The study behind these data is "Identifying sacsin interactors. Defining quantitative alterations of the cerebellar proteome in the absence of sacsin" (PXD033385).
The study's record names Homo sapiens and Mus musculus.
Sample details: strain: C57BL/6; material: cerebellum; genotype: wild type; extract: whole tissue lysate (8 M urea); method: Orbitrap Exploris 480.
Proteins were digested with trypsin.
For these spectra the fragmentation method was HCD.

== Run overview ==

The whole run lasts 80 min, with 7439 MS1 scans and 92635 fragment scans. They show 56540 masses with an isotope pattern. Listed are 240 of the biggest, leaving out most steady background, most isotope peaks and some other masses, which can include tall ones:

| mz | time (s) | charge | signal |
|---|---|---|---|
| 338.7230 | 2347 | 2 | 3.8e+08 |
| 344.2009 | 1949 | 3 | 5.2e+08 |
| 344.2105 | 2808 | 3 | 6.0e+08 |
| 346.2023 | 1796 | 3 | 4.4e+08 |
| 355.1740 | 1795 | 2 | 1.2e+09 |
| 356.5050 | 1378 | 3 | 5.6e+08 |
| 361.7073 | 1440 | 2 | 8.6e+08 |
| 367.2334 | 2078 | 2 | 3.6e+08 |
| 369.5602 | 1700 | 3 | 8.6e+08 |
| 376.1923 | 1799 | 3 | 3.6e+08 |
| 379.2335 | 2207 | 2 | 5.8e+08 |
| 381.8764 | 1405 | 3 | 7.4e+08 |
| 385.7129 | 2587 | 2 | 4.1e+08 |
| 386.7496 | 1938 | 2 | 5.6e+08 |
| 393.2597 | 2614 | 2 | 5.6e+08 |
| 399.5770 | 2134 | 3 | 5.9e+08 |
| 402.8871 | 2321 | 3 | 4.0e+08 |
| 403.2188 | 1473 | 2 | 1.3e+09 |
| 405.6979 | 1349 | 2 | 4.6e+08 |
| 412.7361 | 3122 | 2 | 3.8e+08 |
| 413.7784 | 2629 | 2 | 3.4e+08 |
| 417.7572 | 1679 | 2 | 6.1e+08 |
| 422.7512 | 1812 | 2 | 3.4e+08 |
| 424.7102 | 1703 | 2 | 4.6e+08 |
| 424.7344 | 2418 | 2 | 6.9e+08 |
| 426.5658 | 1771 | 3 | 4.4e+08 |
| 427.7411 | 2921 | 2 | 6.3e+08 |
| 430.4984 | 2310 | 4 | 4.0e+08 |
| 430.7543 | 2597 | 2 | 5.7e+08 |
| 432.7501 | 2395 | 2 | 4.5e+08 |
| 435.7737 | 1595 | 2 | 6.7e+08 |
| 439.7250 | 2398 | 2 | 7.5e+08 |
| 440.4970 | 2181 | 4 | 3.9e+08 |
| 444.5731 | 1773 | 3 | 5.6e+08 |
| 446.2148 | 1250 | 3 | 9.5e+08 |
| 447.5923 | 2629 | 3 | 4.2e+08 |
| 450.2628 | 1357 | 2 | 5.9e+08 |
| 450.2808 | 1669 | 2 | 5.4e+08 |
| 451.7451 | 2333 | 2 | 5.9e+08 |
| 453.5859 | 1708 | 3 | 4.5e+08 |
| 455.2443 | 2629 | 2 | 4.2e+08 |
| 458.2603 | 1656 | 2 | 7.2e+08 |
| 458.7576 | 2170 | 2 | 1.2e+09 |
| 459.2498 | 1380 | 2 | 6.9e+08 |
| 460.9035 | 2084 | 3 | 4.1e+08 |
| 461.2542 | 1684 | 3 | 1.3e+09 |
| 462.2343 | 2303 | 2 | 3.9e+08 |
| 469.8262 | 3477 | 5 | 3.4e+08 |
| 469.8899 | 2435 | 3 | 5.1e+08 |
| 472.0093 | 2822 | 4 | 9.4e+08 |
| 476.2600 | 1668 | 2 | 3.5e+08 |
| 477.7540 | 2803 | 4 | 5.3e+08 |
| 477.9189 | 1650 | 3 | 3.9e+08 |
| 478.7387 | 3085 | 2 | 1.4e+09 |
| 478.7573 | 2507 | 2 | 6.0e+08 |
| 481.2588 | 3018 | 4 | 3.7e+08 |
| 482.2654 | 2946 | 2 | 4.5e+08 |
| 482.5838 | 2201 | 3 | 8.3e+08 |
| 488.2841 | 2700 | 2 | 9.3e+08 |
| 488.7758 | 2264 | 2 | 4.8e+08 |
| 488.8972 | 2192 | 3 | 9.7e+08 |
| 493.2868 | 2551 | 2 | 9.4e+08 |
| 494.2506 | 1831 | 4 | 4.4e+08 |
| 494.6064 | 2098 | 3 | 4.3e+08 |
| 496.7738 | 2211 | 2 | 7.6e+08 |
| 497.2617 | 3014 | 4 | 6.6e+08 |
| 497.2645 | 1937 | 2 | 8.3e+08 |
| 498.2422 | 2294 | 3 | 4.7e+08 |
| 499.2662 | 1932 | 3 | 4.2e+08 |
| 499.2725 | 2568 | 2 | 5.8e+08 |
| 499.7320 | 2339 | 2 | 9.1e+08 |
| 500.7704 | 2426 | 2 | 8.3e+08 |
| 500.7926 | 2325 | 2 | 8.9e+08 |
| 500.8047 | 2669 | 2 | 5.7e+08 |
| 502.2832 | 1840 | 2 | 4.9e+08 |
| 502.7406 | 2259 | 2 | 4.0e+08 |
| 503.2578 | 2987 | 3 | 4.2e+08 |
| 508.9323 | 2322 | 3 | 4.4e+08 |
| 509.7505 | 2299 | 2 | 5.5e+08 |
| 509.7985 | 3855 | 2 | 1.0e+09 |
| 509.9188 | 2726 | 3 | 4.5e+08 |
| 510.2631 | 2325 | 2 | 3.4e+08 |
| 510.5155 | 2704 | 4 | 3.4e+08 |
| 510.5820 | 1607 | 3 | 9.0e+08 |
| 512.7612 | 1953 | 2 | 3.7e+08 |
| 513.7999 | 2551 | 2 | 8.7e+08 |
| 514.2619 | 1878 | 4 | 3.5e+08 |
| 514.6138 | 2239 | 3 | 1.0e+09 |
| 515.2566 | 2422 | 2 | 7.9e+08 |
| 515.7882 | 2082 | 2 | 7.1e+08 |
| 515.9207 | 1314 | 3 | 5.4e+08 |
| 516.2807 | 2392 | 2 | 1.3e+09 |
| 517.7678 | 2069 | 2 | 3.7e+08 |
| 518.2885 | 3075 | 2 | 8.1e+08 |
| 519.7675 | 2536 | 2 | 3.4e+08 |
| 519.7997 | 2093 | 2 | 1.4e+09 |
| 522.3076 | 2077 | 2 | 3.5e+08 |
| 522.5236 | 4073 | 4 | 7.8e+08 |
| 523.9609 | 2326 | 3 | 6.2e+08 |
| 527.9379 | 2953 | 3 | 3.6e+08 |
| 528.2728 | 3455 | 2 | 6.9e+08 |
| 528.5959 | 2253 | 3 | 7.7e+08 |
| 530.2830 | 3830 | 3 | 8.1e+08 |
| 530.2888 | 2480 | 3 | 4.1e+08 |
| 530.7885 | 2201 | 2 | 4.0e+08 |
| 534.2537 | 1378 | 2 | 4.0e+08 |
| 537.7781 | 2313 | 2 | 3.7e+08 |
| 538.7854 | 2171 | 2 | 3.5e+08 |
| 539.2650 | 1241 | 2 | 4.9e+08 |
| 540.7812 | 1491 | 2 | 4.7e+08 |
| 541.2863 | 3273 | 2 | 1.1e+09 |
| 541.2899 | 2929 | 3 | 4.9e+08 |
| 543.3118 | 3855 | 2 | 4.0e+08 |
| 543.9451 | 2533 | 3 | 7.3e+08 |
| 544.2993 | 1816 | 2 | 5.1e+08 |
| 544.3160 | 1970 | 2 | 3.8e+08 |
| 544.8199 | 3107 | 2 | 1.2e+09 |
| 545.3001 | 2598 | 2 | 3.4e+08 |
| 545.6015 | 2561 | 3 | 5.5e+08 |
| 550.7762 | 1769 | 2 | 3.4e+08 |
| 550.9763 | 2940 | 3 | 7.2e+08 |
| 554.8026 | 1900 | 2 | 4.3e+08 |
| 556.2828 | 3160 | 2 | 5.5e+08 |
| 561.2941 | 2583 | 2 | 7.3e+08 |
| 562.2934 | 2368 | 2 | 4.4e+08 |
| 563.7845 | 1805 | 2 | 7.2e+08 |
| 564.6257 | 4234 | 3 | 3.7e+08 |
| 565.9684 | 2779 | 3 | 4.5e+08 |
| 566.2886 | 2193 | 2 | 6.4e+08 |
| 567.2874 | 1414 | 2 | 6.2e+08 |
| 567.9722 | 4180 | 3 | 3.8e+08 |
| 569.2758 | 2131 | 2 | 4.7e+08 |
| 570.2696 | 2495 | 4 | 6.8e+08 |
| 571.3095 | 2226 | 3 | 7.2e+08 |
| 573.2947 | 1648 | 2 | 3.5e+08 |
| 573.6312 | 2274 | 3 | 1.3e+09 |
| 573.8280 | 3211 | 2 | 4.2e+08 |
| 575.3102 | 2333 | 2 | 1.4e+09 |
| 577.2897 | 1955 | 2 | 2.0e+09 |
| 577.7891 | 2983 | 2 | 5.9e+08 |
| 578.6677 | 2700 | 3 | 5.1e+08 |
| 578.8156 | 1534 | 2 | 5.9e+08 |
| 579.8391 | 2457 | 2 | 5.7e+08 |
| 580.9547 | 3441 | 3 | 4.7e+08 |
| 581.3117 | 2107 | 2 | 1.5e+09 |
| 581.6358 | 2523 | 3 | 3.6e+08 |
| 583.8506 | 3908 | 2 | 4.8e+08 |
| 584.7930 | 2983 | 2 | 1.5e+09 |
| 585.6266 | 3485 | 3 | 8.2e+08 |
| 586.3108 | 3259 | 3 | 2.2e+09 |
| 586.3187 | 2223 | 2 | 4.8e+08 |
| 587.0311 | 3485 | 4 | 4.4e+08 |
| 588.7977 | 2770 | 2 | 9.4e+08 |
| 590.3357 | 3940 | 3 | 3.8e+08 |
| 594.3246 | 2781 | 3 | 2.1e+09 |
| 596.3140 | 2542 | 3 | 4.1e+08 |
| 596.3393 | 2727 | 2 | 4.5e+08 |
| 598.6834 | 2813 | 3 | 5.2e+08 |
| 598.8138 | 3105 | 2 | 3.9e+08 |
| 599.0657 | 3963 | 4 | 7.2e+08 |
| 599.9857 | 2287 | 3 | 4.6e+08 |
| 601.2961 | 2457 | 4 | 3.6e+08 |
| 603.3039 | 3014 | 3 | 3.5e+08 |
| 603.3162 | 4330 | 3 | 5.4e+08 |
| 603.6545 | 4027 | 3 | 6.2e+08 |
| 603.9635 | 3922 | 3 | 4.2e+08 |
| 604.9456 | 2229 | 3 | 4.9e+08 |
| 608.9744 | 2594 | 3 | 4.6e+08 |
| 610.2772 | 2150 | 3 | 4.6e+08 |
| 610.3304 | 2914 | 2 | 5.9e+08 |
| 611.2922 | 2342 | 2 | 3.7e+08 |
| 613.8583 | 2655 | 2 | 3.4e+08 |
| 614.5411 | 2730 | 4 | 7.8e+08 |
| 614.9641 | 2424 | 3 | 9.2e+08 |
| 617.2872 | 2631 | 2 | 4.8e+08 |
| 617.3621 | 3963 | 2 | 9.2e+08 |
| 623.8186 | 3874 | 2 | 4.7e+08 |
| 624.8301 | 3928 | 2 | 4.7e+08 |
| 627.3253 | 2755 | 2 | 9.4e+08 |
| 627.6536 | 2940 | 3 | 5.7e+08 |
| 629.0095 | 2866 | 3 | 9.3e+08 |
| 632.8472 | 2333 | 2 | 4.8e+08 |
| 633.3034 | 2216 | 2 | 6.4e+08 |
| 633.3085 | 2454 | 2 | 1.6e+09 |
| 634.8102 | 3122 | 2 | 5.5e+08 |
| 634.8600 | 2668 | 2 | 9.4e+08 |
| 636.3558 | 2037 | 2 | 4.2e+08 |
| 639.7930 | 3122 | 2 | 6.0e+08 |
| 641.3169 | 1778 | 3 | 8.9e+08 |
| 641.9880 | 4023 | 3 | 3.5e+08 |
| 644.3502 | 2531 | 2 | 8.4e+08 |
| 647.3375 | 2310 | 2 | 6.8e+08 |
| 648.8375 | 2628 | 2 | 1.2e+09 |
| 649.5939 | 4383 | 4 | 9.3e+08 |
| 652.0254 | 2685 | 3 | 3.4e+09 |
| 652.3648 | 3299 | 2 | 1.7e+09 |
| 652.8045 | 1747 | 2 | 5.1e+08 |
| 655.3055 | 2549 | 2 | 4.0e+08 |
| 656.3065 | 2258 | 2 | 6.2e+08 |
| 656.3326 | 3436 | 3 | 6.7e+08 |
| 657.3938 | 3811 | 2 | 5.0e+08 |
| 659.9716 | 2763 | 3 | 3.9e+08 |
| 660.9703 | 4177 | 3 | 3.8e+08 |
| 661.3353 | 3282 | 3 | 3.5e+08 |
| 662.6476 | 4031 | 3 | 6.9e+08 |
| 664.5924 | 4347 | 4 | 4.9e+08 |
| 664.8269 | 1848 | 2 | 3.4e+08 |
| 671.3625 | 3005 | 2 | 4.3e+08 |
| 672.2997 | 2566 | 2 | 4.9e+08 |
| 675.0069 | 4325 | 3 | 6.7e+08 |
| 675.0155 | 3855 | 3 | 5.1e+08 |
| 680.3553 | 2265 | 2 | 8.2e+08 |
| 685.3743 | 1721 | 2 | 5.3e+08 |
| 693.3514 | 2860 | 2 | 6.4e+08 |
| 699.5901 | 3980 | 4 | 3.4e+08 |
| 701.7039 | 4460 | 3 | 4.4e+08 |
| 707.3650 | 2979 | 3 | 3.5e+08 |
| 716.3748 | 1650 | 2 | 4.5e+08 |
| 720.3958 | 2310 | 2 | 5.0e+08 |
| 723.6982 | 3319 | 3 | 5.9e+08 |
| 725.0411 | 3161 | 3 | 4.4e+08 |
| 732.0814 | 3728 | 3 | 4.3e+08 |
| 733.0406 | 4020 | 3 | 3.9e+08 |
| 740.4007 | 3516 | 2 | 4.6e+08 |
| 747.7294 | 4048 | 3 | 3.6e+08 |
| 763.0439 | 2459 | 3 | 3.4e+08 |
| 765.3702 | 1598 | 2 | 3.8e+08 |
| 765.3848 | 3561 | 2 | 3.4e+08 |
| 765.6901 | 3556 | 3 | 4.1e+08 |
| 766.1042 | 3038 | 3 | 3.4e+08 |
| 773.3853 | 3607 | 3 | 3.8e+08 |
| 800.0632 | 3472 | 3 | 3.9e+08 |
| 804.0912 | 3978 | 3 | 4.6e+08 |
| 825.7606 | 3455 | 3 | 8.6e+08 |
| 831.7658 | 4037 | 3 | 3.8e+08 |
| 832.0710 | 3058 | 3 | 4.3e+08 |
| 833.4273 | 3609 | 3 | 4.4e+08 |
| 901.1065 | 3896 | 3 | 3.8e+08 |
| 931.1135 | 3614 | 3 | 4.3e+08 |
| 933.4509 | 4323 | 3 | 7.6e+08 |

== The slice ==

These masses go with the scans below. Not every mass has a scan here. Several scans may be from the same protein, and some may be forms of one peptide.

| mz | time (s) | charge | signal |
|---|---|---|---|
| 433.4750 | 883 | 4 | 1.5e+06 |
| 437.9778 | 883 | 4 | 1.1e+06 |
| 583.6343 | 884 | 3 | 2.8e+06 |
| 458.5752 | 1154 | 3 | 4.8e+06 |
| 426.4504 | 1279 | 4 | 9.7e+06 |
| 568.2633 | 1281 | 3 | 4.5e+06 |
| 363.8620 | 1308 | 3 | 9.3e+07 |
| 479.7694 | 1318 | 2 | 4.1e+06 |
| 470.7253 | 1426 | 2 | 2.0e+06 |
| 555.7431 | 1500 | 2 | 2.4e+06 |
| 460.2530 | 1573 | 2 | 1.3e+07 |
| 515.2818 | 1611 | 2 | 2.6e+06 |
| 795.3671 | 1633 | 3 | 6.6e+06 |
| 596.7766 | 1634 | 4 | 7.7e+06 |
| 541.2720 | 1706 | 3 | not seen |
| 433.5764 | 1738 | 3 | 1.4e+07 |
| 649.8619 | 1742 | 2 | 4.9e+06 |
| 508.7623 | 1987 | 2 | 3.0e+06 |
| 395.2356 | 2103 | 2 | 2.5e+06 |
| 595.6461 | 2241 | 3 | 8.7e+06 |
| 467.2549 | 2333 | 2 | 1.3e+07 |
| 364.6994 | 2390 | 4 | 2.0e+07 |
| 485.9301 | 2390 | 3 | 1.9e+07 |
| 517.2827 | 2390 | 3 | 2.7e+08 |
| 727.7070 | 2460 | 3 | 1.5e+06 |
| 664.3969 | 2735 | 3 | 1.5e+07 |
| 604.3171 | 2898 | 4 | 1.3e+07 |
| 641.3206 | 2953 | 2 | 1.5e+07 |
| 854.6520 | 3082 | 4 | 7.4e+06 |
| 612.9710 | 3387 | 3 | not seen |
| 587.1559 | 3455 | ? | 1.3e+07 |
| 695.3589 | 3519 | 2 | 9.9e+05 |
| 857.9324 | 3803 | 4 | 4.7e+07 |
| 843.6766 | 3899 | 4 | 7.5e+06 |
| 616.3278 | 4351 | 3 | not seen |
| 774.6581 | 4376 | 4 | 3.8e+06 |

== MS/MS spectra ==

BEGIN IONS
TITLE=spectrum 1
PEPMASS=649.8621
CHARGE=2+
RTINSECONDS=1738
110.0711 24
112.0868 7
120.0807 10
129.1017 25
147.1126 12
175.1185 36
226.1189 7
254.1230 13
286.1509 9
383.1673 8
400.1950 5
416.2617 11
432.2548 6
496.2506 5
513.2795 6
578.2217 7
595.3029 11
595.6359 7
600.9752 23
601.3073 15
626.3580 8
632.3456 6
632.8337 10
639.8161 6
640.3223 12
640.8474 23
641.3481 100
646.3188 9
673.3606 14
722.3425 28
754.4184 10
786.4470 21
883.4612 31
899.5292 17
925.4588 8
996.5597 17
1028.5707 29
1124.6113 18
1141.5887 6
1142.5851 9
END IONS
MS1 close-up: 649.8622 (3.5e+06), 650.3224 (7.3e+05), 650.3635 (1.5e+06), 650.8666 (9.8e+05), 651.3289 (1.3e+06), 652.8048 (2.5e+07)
Call: NREILQEIQR
Confidence in the match: 99%
Fragment annotation:
175.12  y1
416.26  y3
673.36  y5
786.45  y6
899.53  y7
1028.57  y8
400.20  b3
513.28  b4
626.36  b5
754.42  b6
883.46  b7
1124.61  b9
286.15  y2-NH3
254.12  b2-NH3
383.17  b3-NH3
496.25  b4-NH3
640.85  prec-H2O^2+
641.35  prec-NH3^2+
112.09  Imm-R-NH3

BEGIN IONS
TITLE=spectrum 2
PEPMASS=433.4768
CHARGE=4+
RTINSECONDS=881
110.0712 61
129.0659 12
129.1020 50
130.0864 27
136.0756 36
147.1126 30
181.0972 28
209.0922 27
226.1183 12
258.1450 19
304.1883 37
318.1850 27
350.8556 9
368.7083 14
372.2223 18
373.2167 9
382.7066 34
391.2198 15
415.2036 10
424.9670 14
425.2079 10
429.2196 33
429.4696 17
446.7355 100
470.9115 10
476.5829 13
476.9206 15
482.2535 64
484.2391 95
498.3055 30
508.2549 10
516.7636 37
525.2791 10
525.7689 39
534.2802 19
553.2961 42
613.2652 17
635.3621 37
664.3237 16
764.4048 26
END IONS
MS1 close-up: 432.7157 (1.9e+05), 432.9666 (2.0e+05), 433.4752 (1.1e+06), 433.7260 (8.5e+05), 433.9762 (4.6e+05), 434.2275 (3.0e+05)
Call: LRVEHEQASQPT[Dehydrated]PEK
Confidence in the match: 70%
Next best: LRVEHEQASQPTPE[Dehydrated]K (prob. 15%)
The fragments leave the site open.
Fragment annotation (first sequence):
147.11  y1
553.30  y5
498.31  b4
635.36  b5
318.19  b5^2+
764.40  b6
382.71  b6^2+
446.74  b7^2+
482.25  b8^2+
525.77  b9^2+
129.10  y1-H2O
130.09  y1-NH3
258.15  y2-H2O
664.32  y6-NH3
516.76  b9-H2O^2+
429.22  prec-NH3^4+
181.10  internal PT[Dehydrated]
226.12  internal QP
110.07  Imm-H
429.47  prec-NH3^4+ M+1

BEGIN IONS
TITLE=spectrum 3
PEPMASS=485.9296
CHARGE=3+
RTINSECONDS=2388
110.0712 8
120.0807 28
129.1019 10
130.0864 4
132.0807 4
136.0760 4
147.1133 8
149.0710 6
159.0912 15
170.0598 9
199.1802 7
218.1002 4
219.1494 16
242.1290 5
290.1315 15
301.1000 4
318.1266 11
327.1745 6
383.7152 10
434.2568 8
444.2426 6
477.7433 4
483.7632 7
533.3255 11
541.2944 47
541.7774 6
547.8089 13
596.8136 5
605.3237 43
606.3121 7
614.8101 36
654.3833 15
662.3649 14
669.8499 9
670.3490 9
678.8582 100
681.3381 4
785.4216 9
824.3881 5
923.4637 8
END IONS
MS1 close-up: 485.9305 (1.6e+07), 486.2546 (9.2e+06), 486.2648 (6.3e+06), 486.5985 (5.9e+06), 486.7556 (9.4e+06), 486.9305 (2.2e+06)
Call: VFDRYLEVMRK
Confidence in the match: 99%
Fragment annotation:
147.11  y1
434.26  y3
533.33  y4
662.36  y5
547.81  y8^2+
605.32  y9^2+
678.86  y10^2+
681.34  b5
923.46  b7
129.10  y1-H2O
130.09  y1-NH3
596.81  y9-NH3^2+
669.85  y10-H2O^2+
670.35  y10-NH3^2+
219.15  a2
120.08  Imm-F
136.08  Imm-Y

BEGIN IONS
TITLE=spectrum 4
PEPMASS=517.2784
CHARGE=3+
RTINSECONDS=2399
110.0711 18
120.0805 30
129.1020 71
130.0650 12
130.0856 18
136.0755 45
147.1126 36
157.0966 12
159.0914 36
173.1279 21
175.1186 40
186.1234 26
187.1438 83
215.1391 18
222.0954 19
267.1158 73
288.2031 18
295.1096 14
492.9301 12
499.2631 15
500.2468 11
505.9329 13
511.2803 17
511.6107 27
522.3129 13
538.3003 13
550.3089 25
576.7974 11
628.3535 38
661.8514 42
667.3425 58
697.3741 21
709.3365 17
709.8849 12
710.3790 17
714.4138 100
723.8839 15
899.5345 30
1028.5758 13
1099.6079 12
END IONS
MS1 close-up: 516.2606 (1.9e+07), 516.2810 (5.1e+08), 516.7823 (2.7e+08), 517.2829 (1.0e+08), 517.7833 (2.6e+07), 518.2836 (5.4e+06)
Call: MYGVAEGKPLSELR
Confidence in the match: 90%
Fragment annotation:
175.12  y1
288.20  y2
714.41  y6
899.53  y8
1028.58  y9
1099.61  y10
550.31  y10^2+
628.35  y12^2+
709.88  y13^2+
295.11  b2
267.12  a2
136.08  Imm-Y

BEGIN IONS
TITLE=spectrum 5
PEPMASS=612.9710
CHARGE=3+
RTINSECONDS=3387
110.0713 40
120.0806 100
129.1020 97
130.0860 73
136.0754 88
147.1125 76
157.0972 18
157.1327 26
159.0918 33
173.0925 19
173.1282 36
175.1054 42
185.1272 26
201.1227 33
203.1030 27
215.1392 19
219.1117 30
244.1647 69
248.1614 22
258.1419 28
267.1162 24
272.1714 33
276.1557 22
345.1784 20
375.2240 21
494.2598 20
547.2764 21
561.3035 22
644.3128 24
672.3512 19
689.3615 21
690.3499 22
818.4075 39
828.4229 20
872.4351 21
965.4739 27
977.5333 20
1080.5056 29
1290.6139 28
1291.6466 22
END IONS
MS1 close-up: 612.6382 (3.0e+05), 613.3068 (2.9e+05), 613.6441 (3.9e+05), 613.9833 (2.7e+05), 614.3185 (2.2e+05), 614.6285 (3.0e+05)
Call: TTSKEPLDFEQWVEK
Confidence in the match: 99%
Fragment annotation:
147.11  y1
276.16  y2
375.22  y3
561.30  y4
689.36  y5
818.41  y6
965.47  y7
1080.51  y8
203.10  b2
547.28  b5
872.44  b8
129.10  y1-H2O
130.09  y1-NH3
258.14  y2-H2O
175.11  a2
345.18  internal SKE
120.08  Imm-F
159.09  Imm-W

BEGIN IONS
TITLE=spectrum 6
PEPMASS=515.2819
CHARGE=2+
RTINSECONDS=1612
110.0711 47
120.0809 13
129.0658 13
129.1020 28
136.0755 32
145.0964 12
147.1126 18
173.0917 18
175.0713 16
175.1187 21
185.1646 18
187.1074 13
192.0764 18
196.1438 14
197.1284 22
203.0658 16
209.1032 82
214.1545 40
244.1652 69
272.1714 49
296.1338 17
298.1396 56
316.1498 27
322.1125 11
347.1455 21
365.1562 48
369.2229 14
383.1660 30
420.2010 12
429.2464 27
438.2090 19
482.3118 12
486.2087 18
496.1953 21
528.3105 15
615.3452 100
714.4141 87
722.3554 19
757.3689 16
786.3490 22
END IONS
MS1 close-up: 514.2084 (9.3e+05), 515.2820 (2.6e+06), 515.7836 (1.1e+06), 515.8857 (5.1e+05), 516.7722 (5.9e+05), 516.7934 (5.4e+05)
Call: DSIVSVGQPK
Confidence in the match: 99%
Fragment annotation:
147.11  y1
244.17  y2
429.25  y4
528.31  y5
615.35  y6
714.41  y7
203.07  b2
316.15  b3
129.10  y1-H2O
298.14  b3-H2O
175.07  a2

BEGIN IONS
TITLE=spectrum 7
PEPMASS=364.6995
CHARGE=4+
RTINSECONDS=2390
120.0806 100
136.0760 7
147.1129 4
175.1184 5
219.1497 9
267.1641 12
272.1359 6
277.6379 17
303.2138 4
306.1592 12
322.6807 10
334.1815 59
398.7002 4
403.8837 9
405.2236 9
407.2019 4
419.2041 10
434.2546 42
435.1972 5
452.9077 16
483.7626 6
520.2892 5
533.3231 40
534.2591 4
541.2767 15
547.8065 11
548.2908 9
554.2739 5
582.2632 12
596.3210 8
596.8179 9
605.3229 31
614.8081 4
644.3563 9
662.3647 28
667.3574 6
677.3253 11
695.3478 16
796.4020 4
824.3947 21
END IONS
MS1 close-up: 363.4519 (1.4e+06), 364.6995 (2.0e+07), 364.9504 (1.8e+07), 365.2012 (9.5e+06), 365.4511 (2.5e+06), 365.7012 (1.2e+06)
The same neutral mass as scan 3, at another charge and at about the same time. The peaks in common include that scan's y1, y3, y4, y5, y8^2+ and y9^2+.
Call: VFDRYLEVMRK
Confidence in the match: 99%
Fragment annotation:
147.11  y1
303.21  y2
434.25  y3
533.32  y4
267.16  y4^2+
662.36  y5
547.81  y8^2+
605.32  y9^2+
403.88  y9^3+
452.91  y10^3+
644.36  y5-H2O
322.68  y5-H2O^2+
596.32  y9-H2O^2+
219.15  a2
272.14  internal DR
419.20  internal FDR
435.20  internal DRY
582.26  internal FDRY
120.08  Imm-F
136.08  Imm-Y
596.82  y9-H2O^2+ M+1

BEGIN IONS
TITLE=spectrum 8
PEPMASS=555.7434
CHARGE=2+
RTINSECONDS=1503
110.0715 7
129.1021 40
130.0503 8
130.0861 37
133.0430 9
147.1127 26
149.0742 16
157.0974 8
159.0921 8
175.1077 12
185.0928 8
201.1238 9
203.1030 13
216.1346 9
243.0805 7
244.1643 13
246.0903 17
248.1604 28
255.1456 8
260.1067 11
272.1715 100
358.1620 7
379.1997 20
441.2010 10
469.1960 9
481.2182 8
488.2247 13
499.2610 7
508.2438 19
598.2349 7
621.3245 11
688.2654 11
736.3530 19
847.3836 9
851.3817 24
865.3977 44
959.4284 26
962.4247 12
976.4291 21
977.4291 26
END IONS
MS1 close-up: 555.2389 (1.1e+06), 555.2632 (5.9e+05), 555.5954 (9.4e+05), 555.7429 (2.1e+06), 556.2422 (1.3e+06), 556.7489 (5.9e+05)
Call: unassigned

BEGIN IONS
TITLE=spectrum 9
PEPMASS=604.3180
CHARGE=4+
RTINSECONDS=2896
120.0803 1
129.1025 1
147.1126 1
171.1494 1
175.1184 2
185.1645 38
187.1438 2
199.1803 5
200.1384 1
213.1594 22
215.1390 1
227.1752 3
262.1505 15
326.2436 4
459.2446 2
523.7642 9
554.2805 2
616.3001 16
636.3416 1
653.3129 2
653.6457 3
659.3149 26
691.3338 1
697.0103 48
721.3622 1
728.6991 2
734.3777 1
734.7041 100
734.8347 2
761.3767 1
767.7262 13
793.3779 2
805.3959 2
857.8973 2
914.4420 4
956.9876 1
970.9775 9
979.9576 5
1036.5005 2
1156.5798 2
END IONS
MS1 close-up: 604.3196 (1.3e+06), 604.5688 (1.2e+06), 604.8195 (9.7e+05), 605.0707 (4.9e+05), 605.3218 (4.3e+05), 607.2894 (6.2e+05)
Call: LVILEGELERSEERAEVAESR
Confidence in the match: 99%
Fragment annotation:
175.12  y1
262.15  y2
761.38  y7
459.24  y8^2+
523.76  y9^2+
554.28  y14^3+
616.30  y16^3+
659.31  y17^3+
697.01  y18^3+
734.70  y19^3+
767.73  y20^3+
213.16  b2
326.24  b3
979.96  y17-NH3^2+
1036.50  y18-NH3^2+
185.16  a2
199.18  internal IL-CO
227.18  internal IL

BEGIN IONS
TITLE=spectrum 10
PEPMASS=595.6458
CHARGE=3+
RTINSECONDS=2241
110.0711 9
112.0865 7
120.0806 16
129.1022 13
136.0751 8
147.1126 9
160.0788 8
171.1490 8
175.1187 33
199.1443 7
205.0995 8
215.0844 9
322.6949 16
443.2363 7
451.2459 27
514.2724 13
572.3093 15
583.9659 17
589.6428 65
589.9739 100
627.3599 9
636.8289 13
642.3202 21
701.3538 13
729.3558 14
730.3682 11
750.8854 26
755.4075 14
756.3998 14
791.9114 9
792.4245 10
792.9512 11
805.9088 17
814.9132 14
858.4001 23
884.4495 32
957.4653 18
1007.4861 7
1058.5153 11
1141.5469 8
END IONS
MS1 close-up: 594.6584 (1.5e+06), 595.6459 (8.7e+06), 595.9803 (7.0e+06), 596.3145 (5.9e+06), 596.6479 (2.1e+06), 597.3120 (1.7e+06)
Call: QRVEELEQELARER
Confidence in the match: 99%
Fragment annotation:
175.12  y1
322.69  y5^2+
451.25  y7^2+
572.31  y9^2+
636.83  y10^2+
701.35  y11^2+
750.89  y12^2+
642.32  b5
755.41  b6
884.45  b7
1141.55  b9
805.91  b13^2+
443.24  y3-NH3
514.27  y4-NH3
627.36  y5-NH3
756.40  y6-NH3
589.64  prec-H2O^3+
589.97  prec-NH3^3+
112.09  Imm-R-NH3

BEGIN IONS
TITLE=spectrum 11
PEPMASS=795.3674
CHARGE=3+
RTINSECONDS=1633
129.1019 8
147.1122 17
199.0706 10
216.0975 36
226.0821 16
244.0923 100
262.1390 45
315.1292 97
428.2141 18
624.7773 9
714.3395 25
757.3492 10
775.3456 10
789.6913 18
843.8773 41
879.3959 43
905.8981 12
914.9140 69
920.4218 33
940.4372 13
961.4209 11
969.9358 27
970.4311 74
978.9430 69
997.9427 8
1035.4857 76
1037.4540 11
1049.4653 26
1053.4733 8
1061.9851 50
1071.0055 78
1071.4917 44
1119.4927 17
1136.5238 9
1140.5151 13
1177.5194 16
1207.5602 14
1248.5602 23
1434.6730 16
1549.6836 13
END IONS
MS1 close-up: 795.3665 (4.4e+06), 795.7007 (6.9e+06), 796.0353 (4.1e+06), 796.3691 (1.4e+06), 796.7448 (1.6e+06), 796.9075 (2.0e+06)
Call: NEAIQAAHDSVAQEGQCRVDDK
Confidence in the match: 99%
Fragment annotation:
147.11  y1
262.14  y2
920.42  y8
1049.47  y9
1177.52  y10
1248.56  y11
624.78  y11^2+
1434.67  y13
1549.68  y14
775.35  y14^2+
843.88  y15^2+
879.40  y16^2+
914.91  y17^2+
978.94  y18^2+
1035.49  y19^2+
1071.01  y20^2+
714.34  y20^3+
757.35  y21^3+
244.09  b2
315.13  b3
428.21  b4
1037.45  b10
1136.52  b11
1207.56  b12
1061.99  b20^2+
1119.49  b21^2+
129.10  y1-H2O
969.94  y18-H2O^2+
970.43  y18-NH3^2+
226.08  b2-H2O
1053.47  b20-NH3^2+
216.10  a2
789.69  prec-NH3^3+

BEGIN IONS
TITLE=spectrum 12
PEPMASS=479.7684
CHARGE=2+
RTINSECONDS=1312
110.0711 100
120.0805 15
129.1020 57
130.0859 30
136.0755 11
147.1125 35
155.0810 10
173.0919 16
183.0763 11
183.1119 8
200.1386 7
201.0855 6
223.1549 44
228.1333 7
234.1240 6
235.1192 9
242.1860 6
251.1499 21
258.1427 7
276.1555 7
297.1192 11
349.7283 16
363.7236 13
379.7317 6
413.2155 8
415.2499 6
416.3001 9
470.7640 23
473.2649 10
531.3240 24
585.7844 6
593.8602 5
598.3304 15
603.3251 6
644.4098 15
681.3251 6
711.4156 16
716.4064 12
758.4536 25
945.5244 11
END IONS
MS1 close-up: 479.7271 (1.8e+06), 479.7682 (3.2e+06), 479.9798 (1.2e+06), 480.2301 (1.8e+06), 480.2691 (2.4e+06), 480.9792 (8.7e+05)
Call: EANIDRIK
Confidence in the match: 99%
Fragment annotation:
147.11  y1
416.30  y3
531.32  y4
644.41  y5
758.45  y6
379.73  y6^2+
415.25  y7^2+
201.09  b2
129.10  y1-H2O
130.09  y1-NH3
242.19  y2-H2O
183.08  b2-H2O
297.12  b3-H2O
681.33  b6-H2O
173.09  a2
470.76  prec-H2O^2+

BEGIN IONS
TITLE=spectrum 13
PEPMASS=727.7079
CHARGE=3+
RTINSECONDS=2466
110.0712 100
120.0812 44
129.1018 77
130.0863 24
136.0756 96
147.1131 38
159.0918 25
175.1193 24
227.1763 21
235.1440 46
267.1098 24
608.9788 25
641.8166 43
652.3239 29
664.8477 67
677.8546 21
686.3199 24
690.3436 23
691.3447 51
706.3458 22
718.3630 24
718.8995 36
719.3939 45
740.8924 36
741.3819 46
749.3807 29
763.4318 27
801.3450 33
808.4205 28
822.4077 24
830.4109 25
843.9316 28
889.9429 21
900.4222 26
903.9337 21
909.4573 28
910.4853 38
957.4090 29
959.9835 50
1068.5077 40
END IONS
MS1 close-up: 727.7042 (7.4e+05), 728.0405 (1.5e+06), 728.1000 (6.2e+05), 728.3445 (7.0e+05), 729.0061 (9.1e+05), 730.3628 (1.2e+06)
Call: LLMHETQPPSHFSVSTITR
Confidence in the match: 90%
Fragment annotation:
175.12  y1
763.43  y7
910.49  y8
664.85  y12^2+
843.93  y15^2+
652.32  y17^3+
227.18  b2
903.93  y16-NH3^2+
110.07  Imm-H
120.08  Imm-F

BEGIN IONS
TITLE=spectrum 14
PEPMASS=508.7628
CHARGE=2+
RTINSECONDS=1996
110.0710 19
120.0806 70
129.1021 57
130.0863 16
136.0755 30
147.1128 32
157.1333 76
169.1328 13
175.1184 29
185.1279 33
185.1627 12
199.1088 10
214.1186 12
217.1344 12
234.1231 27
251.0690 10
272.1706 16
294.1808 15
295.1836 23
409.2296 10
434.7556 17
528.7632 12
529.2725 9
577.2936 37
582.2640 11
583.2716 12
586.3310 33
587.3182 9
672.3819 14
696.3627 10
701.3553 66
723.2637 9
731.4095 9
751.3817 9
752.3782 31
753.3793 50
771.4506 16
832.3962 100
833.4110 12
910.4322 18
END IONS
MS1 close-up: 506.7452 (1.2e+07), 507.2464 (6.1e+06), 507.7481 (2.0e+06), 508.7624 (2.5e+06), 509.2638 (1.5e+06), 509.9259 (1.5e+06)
Call: ALMDSNLPR
Confidence in the match: 99%
Fragment annotation:
175.12  y1
272.17  y2
586.33  y5
701.36  y6
832.40  y7
185.13  b2
157.13  a2

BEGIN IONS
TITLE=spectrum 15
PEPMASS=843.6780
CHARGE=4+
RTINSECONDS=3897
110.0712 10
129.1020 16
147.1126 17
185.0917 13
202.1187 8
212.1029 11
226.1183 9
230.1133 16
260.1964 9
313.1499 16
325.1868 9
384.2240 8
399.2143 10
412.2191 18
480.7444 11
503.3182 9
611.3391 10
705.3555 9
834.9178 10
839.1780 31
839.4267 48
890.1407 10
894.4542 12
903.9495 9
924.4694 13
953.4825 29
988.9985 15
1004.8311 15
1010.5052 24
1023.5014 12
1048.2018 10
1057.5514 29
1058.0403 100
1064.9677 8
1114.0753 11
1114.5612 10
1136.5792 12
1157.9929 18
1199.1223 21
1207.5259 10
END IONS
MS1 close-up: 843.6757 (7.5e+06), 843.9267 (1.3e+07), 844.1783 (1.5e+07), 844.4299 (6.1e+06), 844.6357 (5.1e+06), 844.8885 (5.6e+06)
Call: QTIGNSCGTIGLIHAVANNQDKLEFEDGSVLK
Confidence in the match: 99%
Fragment annotation:
147.11  y1
260.20  y2
503.32  y5
894.45  y8
1023.50  y9
1136.58  y10
903.95  y16^2+
953.48  y17^2+
989.00  y18^2+
705.36  y19^3+
1114.08  y20^2+
1199.12  y22^2+
890.14  y25^3+
924.47  y26^3+
1010.51  y29^3+
1048.20  y30^3+
230.11  b2
129.10  y1-H2O
212.10  b2-H2O
325.19  b3-H2O
202.12  a2
839.18  prec-H2O^4+
839.43  prec-NH3^4+
110.07  Imm-H

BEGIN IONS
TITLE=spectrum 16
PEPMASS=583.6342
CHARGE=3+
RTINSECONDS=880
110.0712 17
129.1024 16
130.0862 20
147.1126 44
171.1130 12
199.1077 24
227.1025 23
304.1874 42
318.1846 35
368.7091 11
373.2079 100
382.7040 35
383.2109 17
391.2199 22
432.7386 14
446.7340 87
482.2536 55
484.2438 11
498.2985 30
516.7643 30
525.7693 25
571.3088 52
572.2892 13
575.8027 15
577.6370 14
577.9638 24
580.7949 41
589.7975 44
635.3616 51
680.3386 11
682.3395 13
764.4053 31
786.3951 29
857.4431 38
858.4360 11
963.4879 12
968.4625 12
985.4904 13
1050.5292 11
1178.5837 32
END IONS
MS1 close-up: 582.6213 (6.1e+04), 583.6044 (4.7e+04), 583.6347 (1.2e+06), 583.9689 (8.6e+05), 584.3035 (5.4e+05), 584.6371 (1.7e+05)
Call: LRVEHEQASQPTPEK
Confidence in the match: 99%
Fragment annotation:
147.11  y1
373.21  y3
571.31  y5
786.40  y7
857.44  y8
985.49  y9
498.30  b4
635.36  b5
318.18  b5^2+
764.41  b6
382.70  b6^2+
446.73  b7^2+
963.49  b8
482.25  b8^2+
1050.53  b9
525.77  b9^2+
1178.58  b10
589.80  b10^2+
129.10  y1-H2O
130.09  y1-NH3
682.34  y6-NH3
968.46  y9-NH3
484.24  y9-H2O^2+
516.76  b9-H2O^2+
580.79  b10-H2O^2+
680.34  b12-NH3^2+
577.64  prec-H2O^3+
577.96  prec-NH3^3+
171.11  internal PT-CO
199.11  internal PT
227.10  internal PE
110.07  Imm-H

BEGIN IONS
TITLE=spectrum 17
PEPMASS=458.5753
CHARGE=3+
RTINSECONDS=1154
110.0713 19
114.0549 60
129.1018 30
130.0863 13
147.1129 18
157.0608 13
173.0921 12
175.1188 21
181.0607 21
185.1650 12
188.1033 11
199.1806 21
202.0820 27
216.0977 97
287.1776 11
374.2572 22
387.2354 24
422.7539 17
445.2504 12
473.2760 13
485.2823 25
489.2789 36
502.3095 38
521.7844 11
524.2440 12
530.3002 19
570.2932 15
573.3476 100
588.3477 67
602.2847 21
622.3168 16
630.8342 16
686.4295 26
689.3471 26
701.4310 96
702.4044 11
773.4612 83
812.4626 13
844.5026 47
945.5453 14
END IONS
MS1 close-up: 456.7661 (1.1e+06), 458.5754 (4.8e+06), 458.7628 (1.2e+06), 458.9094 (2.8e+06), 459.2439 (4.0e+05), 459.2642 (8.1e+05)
Call: [Acetyl]-ASNNTASIAQARK
Confidence in the match: 99%
Fragment annotation:
147.11  y1
502.31  y4
573.35  y5
287.18  y5^2+
686.43  y6
773.46  y7
387.24  y7^2+
844.50  y8
422.75  y8^2+
945.55  y9
473.28  y9^2+
530.30  y10^2+
630.83  y12^2+
114.05  b1
129.10  y1-H2O
130.09  y1-NH3
485.28  y4-NH3
521.78  y10-NH3^2+
622.32  y12-NH3^2+
173.09  a2
188.10  internal NT-CO
202.08  internal SN
216.10  internal NT

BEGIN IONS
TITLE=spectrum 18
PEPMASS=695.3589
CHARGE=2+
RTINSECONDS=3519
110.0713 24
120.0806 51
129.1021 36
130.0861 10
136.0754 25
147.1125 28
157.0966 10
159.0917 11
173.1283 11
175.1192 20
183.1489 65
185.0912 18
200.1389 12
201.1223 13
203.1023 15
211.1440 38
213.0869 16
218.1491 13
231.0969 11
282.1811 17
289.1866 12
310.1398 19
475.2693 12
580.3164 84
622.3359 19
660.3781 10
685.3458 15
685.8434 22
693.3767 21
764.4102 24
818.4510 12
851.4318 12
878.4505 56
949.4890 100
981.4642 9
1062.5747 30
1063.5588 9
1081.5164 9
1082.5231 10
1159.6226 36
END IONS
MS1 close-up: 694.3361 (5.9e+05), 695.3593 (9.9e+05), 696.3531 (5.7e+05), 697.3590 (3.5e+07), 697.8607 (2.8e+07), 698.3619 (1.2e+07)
Call: ETPLANAAFWAAK
Confidence in the match: 99%
Fragment annotation:
147.11  y1
218.15  y2
289.19  y3
475.27  y4
622.34  y5
693.38  y6
764.41  y7
878.45  y8
949.49  y9
1062.57  y10
1159.62  y11
580.32  y11^2+
231.10  b2
129.10  y1-H2O
130.09  y1-NH3
200.14  y2-H2O
201.12  y2-NH3
213.09  b2-H2O
310.14  b3-H2O
203.10  a2
183.15  internal PL-CO
211.14  internal PL
282.18  internal PLA
120.08  Imm-F
159.09  Imm-W

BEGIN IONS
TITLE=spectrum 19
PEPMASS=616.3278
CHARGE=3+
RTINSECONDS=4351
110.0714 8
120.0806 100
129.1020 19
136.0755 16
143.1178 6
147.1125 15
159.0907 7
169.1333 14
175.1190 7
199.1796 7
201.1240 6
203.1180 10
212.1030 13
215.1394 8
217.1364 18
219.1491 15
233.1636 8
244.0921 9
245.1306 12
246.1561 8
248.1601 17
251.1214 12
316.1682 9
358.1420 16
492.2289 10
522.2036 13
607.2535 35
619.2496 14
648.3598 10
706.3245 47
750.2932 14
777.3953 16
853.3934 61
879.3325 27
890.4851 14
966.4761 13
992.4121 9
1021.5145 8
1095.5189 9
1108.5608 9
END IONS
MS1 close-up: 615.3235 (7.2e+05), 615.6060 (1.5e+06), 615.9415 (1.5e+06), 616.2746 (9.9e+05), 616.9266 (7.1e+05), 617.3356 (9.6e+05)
Call: LMAVPNLSMLETVDSVK
Confidence in the match: 99%
Fragment annotation:
147.11  y1
648.36  y6
777.40  y7
890.49  y8
1021.51  y9
1108.56  y10
245.13  b2
316.17  b3
129.10  y1-H2O
217.14  a2

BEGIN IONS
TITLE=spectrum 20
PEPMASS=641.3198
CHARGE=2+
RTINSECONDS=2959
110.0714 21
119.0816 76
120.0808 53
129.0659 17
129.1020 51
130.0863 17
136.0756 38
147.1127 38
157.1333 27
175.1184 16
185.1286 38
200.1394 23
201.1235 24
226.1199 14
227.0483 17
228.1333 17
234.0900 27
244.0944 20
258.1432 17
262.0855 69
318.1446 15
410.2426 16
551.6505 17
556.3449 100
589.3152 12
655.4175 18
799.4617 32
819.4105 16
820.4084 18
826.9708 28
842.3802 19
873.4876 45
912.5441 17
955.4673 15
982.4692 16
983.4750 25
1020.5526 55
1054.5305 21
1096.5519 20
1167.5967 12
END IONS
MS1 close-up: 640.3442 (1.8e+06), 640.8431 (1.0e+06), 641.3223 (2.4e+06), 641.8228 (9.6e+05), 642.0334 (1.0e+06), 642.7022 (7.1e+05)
Call: TC[Carbamidomethyl]FSMVPALQK
Confidence in the match: 99%
Fragment annotation:
147.11  y1
556.34  y5
655.42  y6
873.49  y8
1020.55  y9
262.09  b2
129.10  y1-H2O
130.09  y1-NH3
258.14  y2-NH3
234.09  a2
410.24  internal PALQ
120.08  Imm-F

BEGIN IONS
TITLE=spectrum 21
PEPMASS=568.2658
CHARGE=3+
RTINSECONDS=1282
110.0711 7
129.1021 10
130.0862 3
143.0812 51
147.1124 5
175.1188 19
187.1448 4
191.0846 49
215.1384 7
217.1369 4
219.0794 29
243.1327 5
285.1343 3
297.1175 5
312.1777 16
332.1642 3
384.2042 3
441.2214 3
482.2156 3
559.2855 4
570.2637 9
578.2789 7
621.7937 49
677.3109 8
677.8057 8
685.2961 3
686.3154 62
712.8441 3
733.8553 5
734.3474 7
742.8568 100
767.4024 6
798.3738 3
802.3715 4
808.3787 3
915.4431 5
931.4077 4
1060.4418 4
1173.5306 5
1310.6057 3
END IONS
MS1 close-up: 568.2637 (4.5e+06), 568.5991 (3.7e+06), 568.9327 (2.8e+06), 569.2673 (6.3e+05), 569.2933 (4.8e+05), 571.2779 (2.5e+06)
Call: SMLESSNRLDEEHR
Confidence in the match: 99%
Fragment annotation:
175.12  y1
312.18  y2
441.22  y3
570.26  y4
685.30  y5
798.37  y6
578.28  y9^2+
621.79  y10^2+
686.32  y11^2+
742.86  y12^2+
808.38  y13^2+
219.08  b2
332.16  b3
677.31  y11-H2O^2+
677.81  y11-NH3^2+
733.86  y12-H2O^2+
734.35  y12-NH3^2+
191.08  a2
215.14  internal LE-CO
243.13  internal LE
110.07  Imm-H

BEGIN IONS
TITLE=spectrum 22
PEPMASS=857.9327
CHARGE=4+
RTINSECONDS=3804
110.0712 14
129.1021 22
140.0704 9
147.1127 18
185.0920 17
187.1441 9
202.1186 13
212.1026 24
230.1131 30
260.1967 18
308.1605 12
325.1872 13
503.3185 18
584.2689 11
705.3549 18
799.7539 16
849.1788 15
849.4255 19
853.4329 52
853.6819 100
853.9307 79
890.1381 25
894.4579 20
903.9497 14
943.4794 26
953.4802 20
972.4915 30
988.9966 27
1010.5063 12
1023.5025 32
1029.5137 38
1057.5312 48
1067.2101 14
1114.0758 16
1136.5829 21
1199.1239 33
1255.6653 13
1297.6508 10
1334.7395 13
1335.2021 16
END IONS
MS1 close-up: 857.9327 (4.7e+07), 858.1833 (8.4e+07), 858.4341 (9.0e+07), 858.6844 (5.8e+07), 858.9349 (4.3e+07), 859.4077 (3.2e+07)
Relative to scan 15, this peptide measures about 57.02 Da heavier. Recurring here: scan 15's y10, y16^2+, y17^2+, y18^2+, y19^3+, y20^2+, y22^2+ and y25^3+. Shifted by that mass, divided by the ion's charge: that scan's y26^3+ to 943.48, y29^3+ to 1029.51, y30^3+ to 1067.21.
Call: QTIGNSC[Carbamidomethyl]GTIGLIHAVANNQDKLEFEDGSVLK
Confidence in the match: 99%
Fragment annotation:
147.11  y1
260.20  y2
503.32  y5
894.46  y8
1023.50  y9
1136.58  y10
903.95  y16^2+
953.48  y17^2+
989.00  y18^2+
1057.53  y19^2+
705.35  y19^3+
1114.08  y20^2+
1199.12  y22^2+
799.75  y22^3+
1255.67  y23^2+
890.14  y25^3+
943.48  y26^3+
972.49  y27^3+
1010.51  y28^3+
1029.51  y29^3+
1067.21  y30^3+
230.11  b2
129.10  y1-H2O
212.10  b2-H2O
325.19  b3-H2O
584.27  b6-NH3
1297.65  b13-H2O
202.12  a2
853.43  prec-H2O^4+
853.68  prec-NH3^4+
110.07  Imm-H
853.93  prec-NH3^4+ M+1

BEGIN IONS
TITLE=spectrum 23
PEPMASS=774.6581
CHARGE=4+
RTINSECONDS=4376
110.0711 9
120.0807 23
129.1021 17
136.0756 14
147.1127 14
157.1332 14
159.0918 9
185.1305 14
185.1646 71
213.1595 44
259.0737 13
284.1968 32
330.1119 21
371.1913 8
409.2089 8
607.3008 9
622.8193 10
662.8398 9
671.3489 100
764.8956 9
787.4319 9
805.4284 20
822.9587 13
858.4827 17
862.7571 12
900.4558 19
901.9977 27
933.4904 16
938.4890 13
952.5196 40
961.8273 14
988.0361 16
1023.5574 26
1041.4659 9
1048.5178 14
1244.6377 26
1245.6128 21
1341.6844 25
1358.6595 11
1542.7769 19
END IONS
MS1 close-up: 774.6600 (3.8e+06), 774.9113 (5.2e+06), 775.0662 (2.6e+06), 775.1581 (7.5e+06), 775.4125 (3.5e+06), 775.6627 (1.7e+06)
Call: LVALLDTLDRWIDETPPVDQPSRFGNK
Confidence in the match: 90%
Fragment annotation:
147.11  y1
805.43  y7
933.49  y8
1048.52  y9
1244.64  y11
622.82  y11^2+
1341.68  y12
671.35  y12^2+
900.46  y16^2+
862.76  y22^3+
961.83  y25^3+
213.16  b2
284.20  b3
129.10  y1-H2O
662.84  y12-NH3^2+
185.16  a2
409.21  internal PPVD
120.08  Imm-F
159.09  Imm-W

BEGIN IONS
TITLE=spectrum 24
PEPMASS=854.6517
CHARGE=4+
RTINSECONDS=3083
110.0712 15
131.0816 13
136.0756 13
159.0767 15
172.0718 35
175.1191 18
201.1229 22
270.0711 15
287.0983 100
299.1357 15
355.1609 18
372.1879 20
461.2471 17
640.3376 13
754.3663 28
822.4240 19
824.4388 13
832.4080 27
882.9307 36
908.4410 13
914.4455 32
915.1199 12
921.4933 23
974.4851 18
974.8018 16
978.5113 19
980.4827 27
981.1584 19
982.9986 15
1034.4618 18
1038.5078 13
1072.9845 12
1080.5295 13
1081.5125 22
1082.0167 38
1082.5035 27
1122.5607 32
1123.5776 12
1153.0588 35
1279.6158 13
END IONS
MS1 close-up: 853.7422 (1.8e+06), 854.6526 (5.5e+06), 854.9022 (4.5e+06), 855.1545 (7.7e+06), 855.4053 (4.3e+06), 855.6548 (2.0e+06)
Call: SASAC[Carbamidomethyl]PTPTHTPQDSLTGVGGDVQEAFAQSSRR
Confidence in the match: 90%
Fragment annotation:
175.12  y1
754.37  y14^2+
832.41  y16^2+
882.93  y17^2+
983.00  y19^2+
1153.06  y22^2+
914.45  y26^3+
980.48  y28^3+
159.08  b2
974.49  y19-NH3^2+
299.14  b4-H2O
131.08  a2
110.07  Imm-H

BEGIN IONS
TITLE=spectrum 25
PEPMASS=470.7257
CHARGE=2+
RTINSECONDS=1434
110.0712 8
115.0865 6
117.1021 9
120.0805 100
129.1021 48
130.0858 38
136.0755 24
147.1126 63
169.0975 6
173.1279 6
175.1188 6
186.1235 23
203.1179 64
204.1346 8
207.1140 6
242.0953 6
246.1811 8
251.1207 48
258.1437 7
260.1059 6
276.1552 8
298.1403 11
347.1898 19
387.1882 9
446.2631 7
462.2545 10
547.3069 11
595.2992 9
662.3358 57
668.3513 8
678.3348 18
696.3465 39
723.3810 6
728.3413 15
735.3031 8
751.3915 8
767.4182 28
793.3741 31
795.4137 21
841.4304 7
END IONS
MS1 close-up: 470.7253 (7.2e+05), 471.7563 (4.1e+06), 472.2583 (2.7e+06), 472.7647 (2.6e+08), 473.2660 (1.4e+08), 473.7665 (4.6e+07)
Call: FMDTVAEK
Confidence in the match: 99%
Fragment annotation:
147.11  y1
276.16  y2
347.19  y3
446.26  y4
547.31  y5
662.34  y6
793.37  y7
129.10  y1-H2O
130.09  y1-NH3
258.14  y2-H2O
251.12  a2
387.19  internal DTVA
120.08  Imm-F

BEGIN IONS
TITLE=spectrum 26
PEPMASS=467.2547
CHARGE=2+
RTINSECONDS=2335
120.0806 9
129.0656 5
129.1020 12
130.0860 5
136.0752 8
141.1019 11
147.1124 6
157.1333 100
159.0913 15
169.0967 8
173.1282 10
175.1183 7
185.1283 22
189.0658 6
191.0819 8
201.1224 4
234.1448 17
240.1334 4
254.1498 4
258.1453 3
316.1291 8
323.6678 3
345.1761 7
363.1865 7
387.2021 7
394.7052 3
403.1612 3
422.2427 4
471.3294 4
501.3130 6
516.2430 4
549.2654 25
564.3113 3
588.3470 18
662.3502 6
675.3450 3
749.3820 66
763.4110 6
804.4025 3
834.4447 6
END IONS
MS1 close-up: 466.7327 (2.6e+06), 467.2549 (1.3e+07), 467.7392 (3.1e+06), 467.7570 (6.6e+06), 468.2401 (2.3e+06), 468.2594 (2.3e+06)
Call: AISIWESK
Confidence in the match: 99%
Fragment annotation:
147.11  y1
234.14  y2
363.19  y3
549.27  y4
662.35  y5
749.38  y6
185.13  b2
129.10  y1-H2O
130.09  y1-NH3
345.18  y3-H2O
254.15  b3-H2O
157.13  a2
173.13  internal IS-CO
201.12  internal IS
316.13  internal WE
387.20  internal SIW
403.16  internal WES
516.24  internal SIWE
159.09  Imm-W

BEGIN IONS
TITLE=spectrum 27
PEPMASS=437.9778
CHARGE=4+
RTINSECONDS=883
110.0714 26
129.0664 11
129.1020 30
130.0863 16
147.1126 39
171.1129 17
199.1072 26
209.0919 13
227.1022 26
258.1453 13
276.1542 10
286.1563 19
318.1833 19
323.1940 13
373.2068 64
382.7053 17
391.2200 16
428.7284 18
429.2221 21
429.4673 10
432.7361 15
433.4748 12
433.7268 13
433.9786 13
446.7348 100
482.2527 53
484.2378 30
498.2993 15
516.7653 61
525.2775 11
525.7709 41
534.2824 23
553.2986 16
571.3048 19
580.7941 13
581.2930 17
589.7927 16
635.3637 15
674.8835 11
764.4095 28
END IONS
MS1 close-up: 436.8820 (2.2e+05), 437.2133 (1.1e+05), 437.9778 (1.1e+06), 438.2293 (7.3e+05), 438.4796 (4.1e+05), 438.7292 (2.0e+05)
The same neutral mass as scan 16, at another charge and at about the same time. Recurring here: that scan's b6^2+, b7^2+, b8^2+, b9^2+, b10^2+, y1, y3 and y5.
Call: LRVEHEQASQPTPEK
Confidence in the match: 99%
Fragment annotation:
147.11  y1
276.15  y2
373.21  y3
571.30  y5
286.16  y5^2+
429.22  y8^2+
498.30  b4
635.36  b5
318.18  b5^2+
764.41  b6
382.71  b6^2+
446.73  b7^2+
482.25  b8^2+
525.77  b9^2+
589.79  b10^2+
129.10  y1-H2O
130.09  y1-NH3
258.15  y2-H2O
553.30  y5-H2O
484.24  y9-H2O^2+
516.77  b9-H2O^2+
580.79  b10-H2O^2+
581.29  b10-NH3^2+
433.47  prec-H2O^4+
433.73  prec-NH3^4+
171.11  internal PT-CO
199.11  internal PT
209.09  internal PE-H2O
227.10  internal PE
110.07  Imm-H
433.98  prec-NH3^4+ M+1

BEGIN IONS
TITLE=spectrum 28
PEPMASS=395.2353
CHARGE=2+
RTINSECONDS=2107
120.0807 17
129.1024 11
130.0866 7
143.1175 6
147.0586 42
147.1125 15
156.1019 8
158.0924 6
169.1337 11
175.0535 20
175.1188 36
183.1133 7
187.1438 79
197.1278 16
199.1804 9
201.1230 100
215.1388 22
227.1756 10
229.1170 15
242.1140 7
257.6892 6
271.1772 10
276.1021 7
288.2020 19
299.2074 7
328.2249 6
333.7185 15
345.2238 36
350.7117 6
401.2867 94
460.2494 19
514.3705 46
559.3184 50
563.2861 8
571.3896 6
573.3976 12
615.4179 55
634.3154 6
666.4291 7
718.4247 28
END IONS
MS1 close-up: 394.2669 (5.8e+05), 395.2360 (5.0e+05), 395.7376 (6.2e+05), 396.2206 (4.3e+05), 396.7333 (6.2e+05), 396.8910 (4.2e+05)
Call: ACTILLR
Confidence in the match: 99%
Fragment annotation:
175.12  y1
288.20  y2
401.29  y3
514.37  y4
257.69  y4^2+
615.42  y5
718.42  y6
175.05  b2
276.10  b3
158.09  y1-NH3
271.18  y2-NH3
299.21  y5-H2O^2+
350.71  y6-H2O^2+
147.06  a2
187.14  internal TI-CO
197.13  internal TI-H2O
199.18  internal IL-CO
215.14  internal TI
227.18  internal IL
328.22  internal TIL

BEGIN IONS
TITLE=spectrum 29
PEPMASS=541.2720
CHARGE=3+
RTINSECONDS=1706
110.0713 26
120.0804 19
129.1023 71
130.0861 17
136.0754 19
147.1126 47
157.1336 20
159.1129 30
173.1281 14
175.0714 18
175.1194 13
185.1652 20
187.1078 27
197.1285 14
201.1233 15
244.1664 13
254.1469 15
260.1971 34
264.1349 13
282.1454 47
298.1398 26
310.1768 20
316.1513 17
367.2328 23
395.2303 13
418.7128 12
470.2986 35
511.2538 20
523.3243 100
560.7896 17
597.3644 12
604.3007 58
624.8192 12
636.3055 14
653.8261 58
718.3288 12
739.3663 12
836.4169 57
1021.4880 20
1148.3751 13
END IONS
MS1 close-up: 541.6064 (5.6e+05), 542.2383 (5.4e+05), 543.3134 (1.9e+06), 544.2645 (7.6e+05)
Compared with scan 6, the neutral mass is about 592.24 Da heavier. Recurring here: scan 6's b3 and y1. Moved by the same mass: that scan's y2 to 836.42 (y7 here), y4 to 1021.49 (y9 here).
Call: DSIVSVGQPKGDEYK
Confidence in the match: 99%
Fragment annotation:
147.11  y1
310.18  y2
739.37  y6
836.42  y7
418.71  y7^2+
1021.49  y9
511.25  y9^2+
560.79  y10^2+
604.30  y11^2+
653.83  y12^2+
316.15  b3
129.10  y1-H2O
130.09  y1-NH3
298.14  b3-H2O
175.07  a2
136.08  Imm-Y

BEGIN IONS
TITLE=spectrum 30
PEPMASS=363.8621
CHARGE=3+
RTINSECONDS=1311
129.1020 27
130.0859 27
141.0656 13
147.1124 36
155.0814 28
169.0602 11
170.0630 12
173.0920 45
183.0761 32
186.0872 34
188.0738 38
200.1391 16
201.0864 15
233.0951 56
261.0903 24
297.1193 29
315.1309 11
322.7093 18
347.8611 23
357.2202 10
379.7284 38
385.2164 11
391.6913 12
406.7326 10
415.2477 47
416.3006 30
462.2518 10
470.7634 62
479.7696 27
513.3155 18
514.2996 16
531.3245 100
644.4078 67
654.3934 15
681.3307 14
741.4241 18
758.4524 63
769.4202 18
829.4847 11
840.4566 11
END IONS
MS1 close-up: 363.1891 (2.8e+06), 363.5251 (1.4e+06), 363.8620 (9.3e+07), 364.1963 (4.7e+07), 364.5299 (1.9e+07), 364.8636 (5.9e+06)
Compared with scan 12, the neutral mass is about 131.04 Da heavier. Shared peaks include scan 12's y1, y3, y4, y5, y6, y6^2+ and y7^2+.
Call: MEANIDRIK
Confidence in the match: 99%
Fragment annotation:
147.11  y1
416.30  y3
531.32  y4
644.41  y5
322.71  y5^2+
758.45  y6
379.73  y6^2+
829.48  y7
415.25  y7^2+
479.77  y8^2+
261.09  b2
129.10  y1-H2O
130.09  y1-NH3
200.14  y3-NH3^2+
513.32  y4-H2O
514.30  y4-NH3
741.42  y6-NH3
406.73  y7-NH3^2+
470.76  y8-H2O^2+
233.10  a2
173.09  internal EA-CO
183.08  internal EA-H2O
186.09  internal AN
201.09  internal EA
297.12  internal EAN-H2O
315.13  internal EAN
385.22  internal IDR

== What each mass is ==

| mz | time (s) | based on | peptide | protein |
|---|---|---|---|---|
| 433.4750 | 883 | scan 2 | LRVEHEQASQPT[Dehydrated]PEK (site uncertain) | Dtna |
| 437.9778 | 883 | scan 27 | LRVEHEQASQPTPEK | Dtna |
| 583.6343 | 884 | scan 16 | LRVEHEQASQPTPEK | Dtna |
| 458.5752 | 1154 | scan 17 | [Acetyl]-ASNNTASIAQARK | Gng2 |
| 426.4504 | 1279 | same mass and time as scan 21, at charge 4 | SMLESSNRLDEEHR | a variant or close relative of Dtna |
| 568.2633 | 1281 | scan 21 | SMLESSNRLDEEHR | a variant or close relative of Dtna |
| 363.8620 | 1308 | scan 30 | MEANIDRIK | Gng2 |
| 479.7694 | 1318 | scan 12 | EANIDRIK | Gng2 |
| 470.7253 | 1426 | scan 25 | FMDTVAEK | Clu |
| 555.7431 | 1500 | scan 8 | unknown | - |
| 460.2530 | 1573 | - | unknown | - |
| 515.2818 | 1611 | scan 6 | DSIVSVGQPK | Sv2c |
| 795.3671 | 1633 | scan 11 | NEAIQAAHDSVAQEGQCRVDDK | Uchl1 |
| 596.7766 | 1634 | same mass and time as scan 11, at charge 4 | NEAIQAAHDSVAQEGQCRVDDK | Uchl1 |
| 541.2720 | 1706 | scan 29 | DSIVSVGQPKGDEYK | Sv2c |
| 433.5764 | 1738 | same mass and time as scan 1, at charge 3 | NREILQEIQR | Dtna (or a close relative) |
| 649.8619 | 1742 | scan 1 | NREILQEIQR | Dtna (or a close relative) |
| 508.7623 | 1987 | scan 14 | ALMDSNLPR | Htt |
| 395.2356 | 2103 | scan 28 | ACTILLR | Cct3 |
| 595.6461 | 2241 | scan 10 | QRVEELEQELARER | Uba5 |
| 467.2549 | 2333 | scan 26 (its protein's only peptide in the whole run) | AISIWESK | Nt5m (rests on one peptide) |
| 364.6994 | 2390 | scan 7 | VFDRYLEVMRK | Ptpa |
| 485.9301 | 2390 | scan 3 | VFDRYLEVMRK | Ptpa |
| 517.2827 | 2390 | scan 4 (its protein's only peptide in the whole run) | MYGVAEGKPLSELR | Tigar (rests on one peptide) |
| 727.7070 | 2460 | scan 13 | LLMHETQPPSHFSVSTITR | Htt |
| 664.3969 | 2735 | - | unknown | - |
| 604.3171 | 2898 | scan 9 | LVILEGELERSEERAEVAESR | a variant or close relative of Tpm1 |
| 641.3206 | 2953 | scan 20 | TC[Carbamidomethyl]FSMVPALQK | Isoc2a |
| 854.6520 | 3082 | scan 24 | SASAC[Carbamidomethyl]PTPTHTPQDSLTGVGGDVQEAFAQSSRR | Dtna |
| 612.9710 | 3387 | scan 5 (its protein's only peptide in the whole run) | TTSKEPLDFEQWVEK | Ift25 (rests on one peptide) |
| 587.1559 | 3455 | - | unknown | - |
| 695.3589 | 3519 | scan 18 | ETPLANAAFWAAK | Ankrd29 |
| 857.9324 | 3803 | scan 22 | QTIGNSC[Carbamidomethyl]GTIGLIHAVANNQDKLEFEDGSVLK | Uchl1 |
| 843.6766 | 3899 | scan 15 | QTIGNSCGTIGLIHAVANNQDKLEFEDGSVLK | Uchl1 |
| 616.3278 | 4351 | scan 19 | LMAVPNLSMLETVDSVK | Plpbp |
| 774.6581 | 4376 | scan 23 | LVALLDTLDRWIDETPPVDQPSRFGNK | Ptpa |

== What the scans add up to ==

- Scans 1, 2, 16, 21, 24 and 27: 4 peptides of Dystrobrevin alpha (Dtna, Q9D2N4) or of its close relatives.
- Scans 3, 7 and 23: 2 peptides of Serine/threonine-protein phosphatase 2A activator (Ptpa, P58389). These scans cover residues 77-103 and 184-194 of its 323 residues.
- Scans 6 and 29: 2 peptides of Synaptic vesicle glycoprotein 2C (Sv2c, Q69ZS6). These scans cover residues 104-118 of its 727 residues.
- Scans 11, 15 and 22: 2 peptides of Ubiquitin carboxyl-terminal hydrolase isozyme L1 (Uchl1, Q9R0P9). These scans cover residues 84-115 and 136-157 of its 223 residues.
- Scans 12, 17 and 30: 3 peptides of Guanine nucleotide-binding protein G(I)/G(S)/G(O) subunit gamma-2 (Gng2, P63213). These scans cover residues 2-14 and 21-29 of its 71 residues.
- Scans 13 and 14: 2 peptides of Huntingtin (Htt, P42859). These scans cover residues 136-144 and 944-962 of its 3119 residues.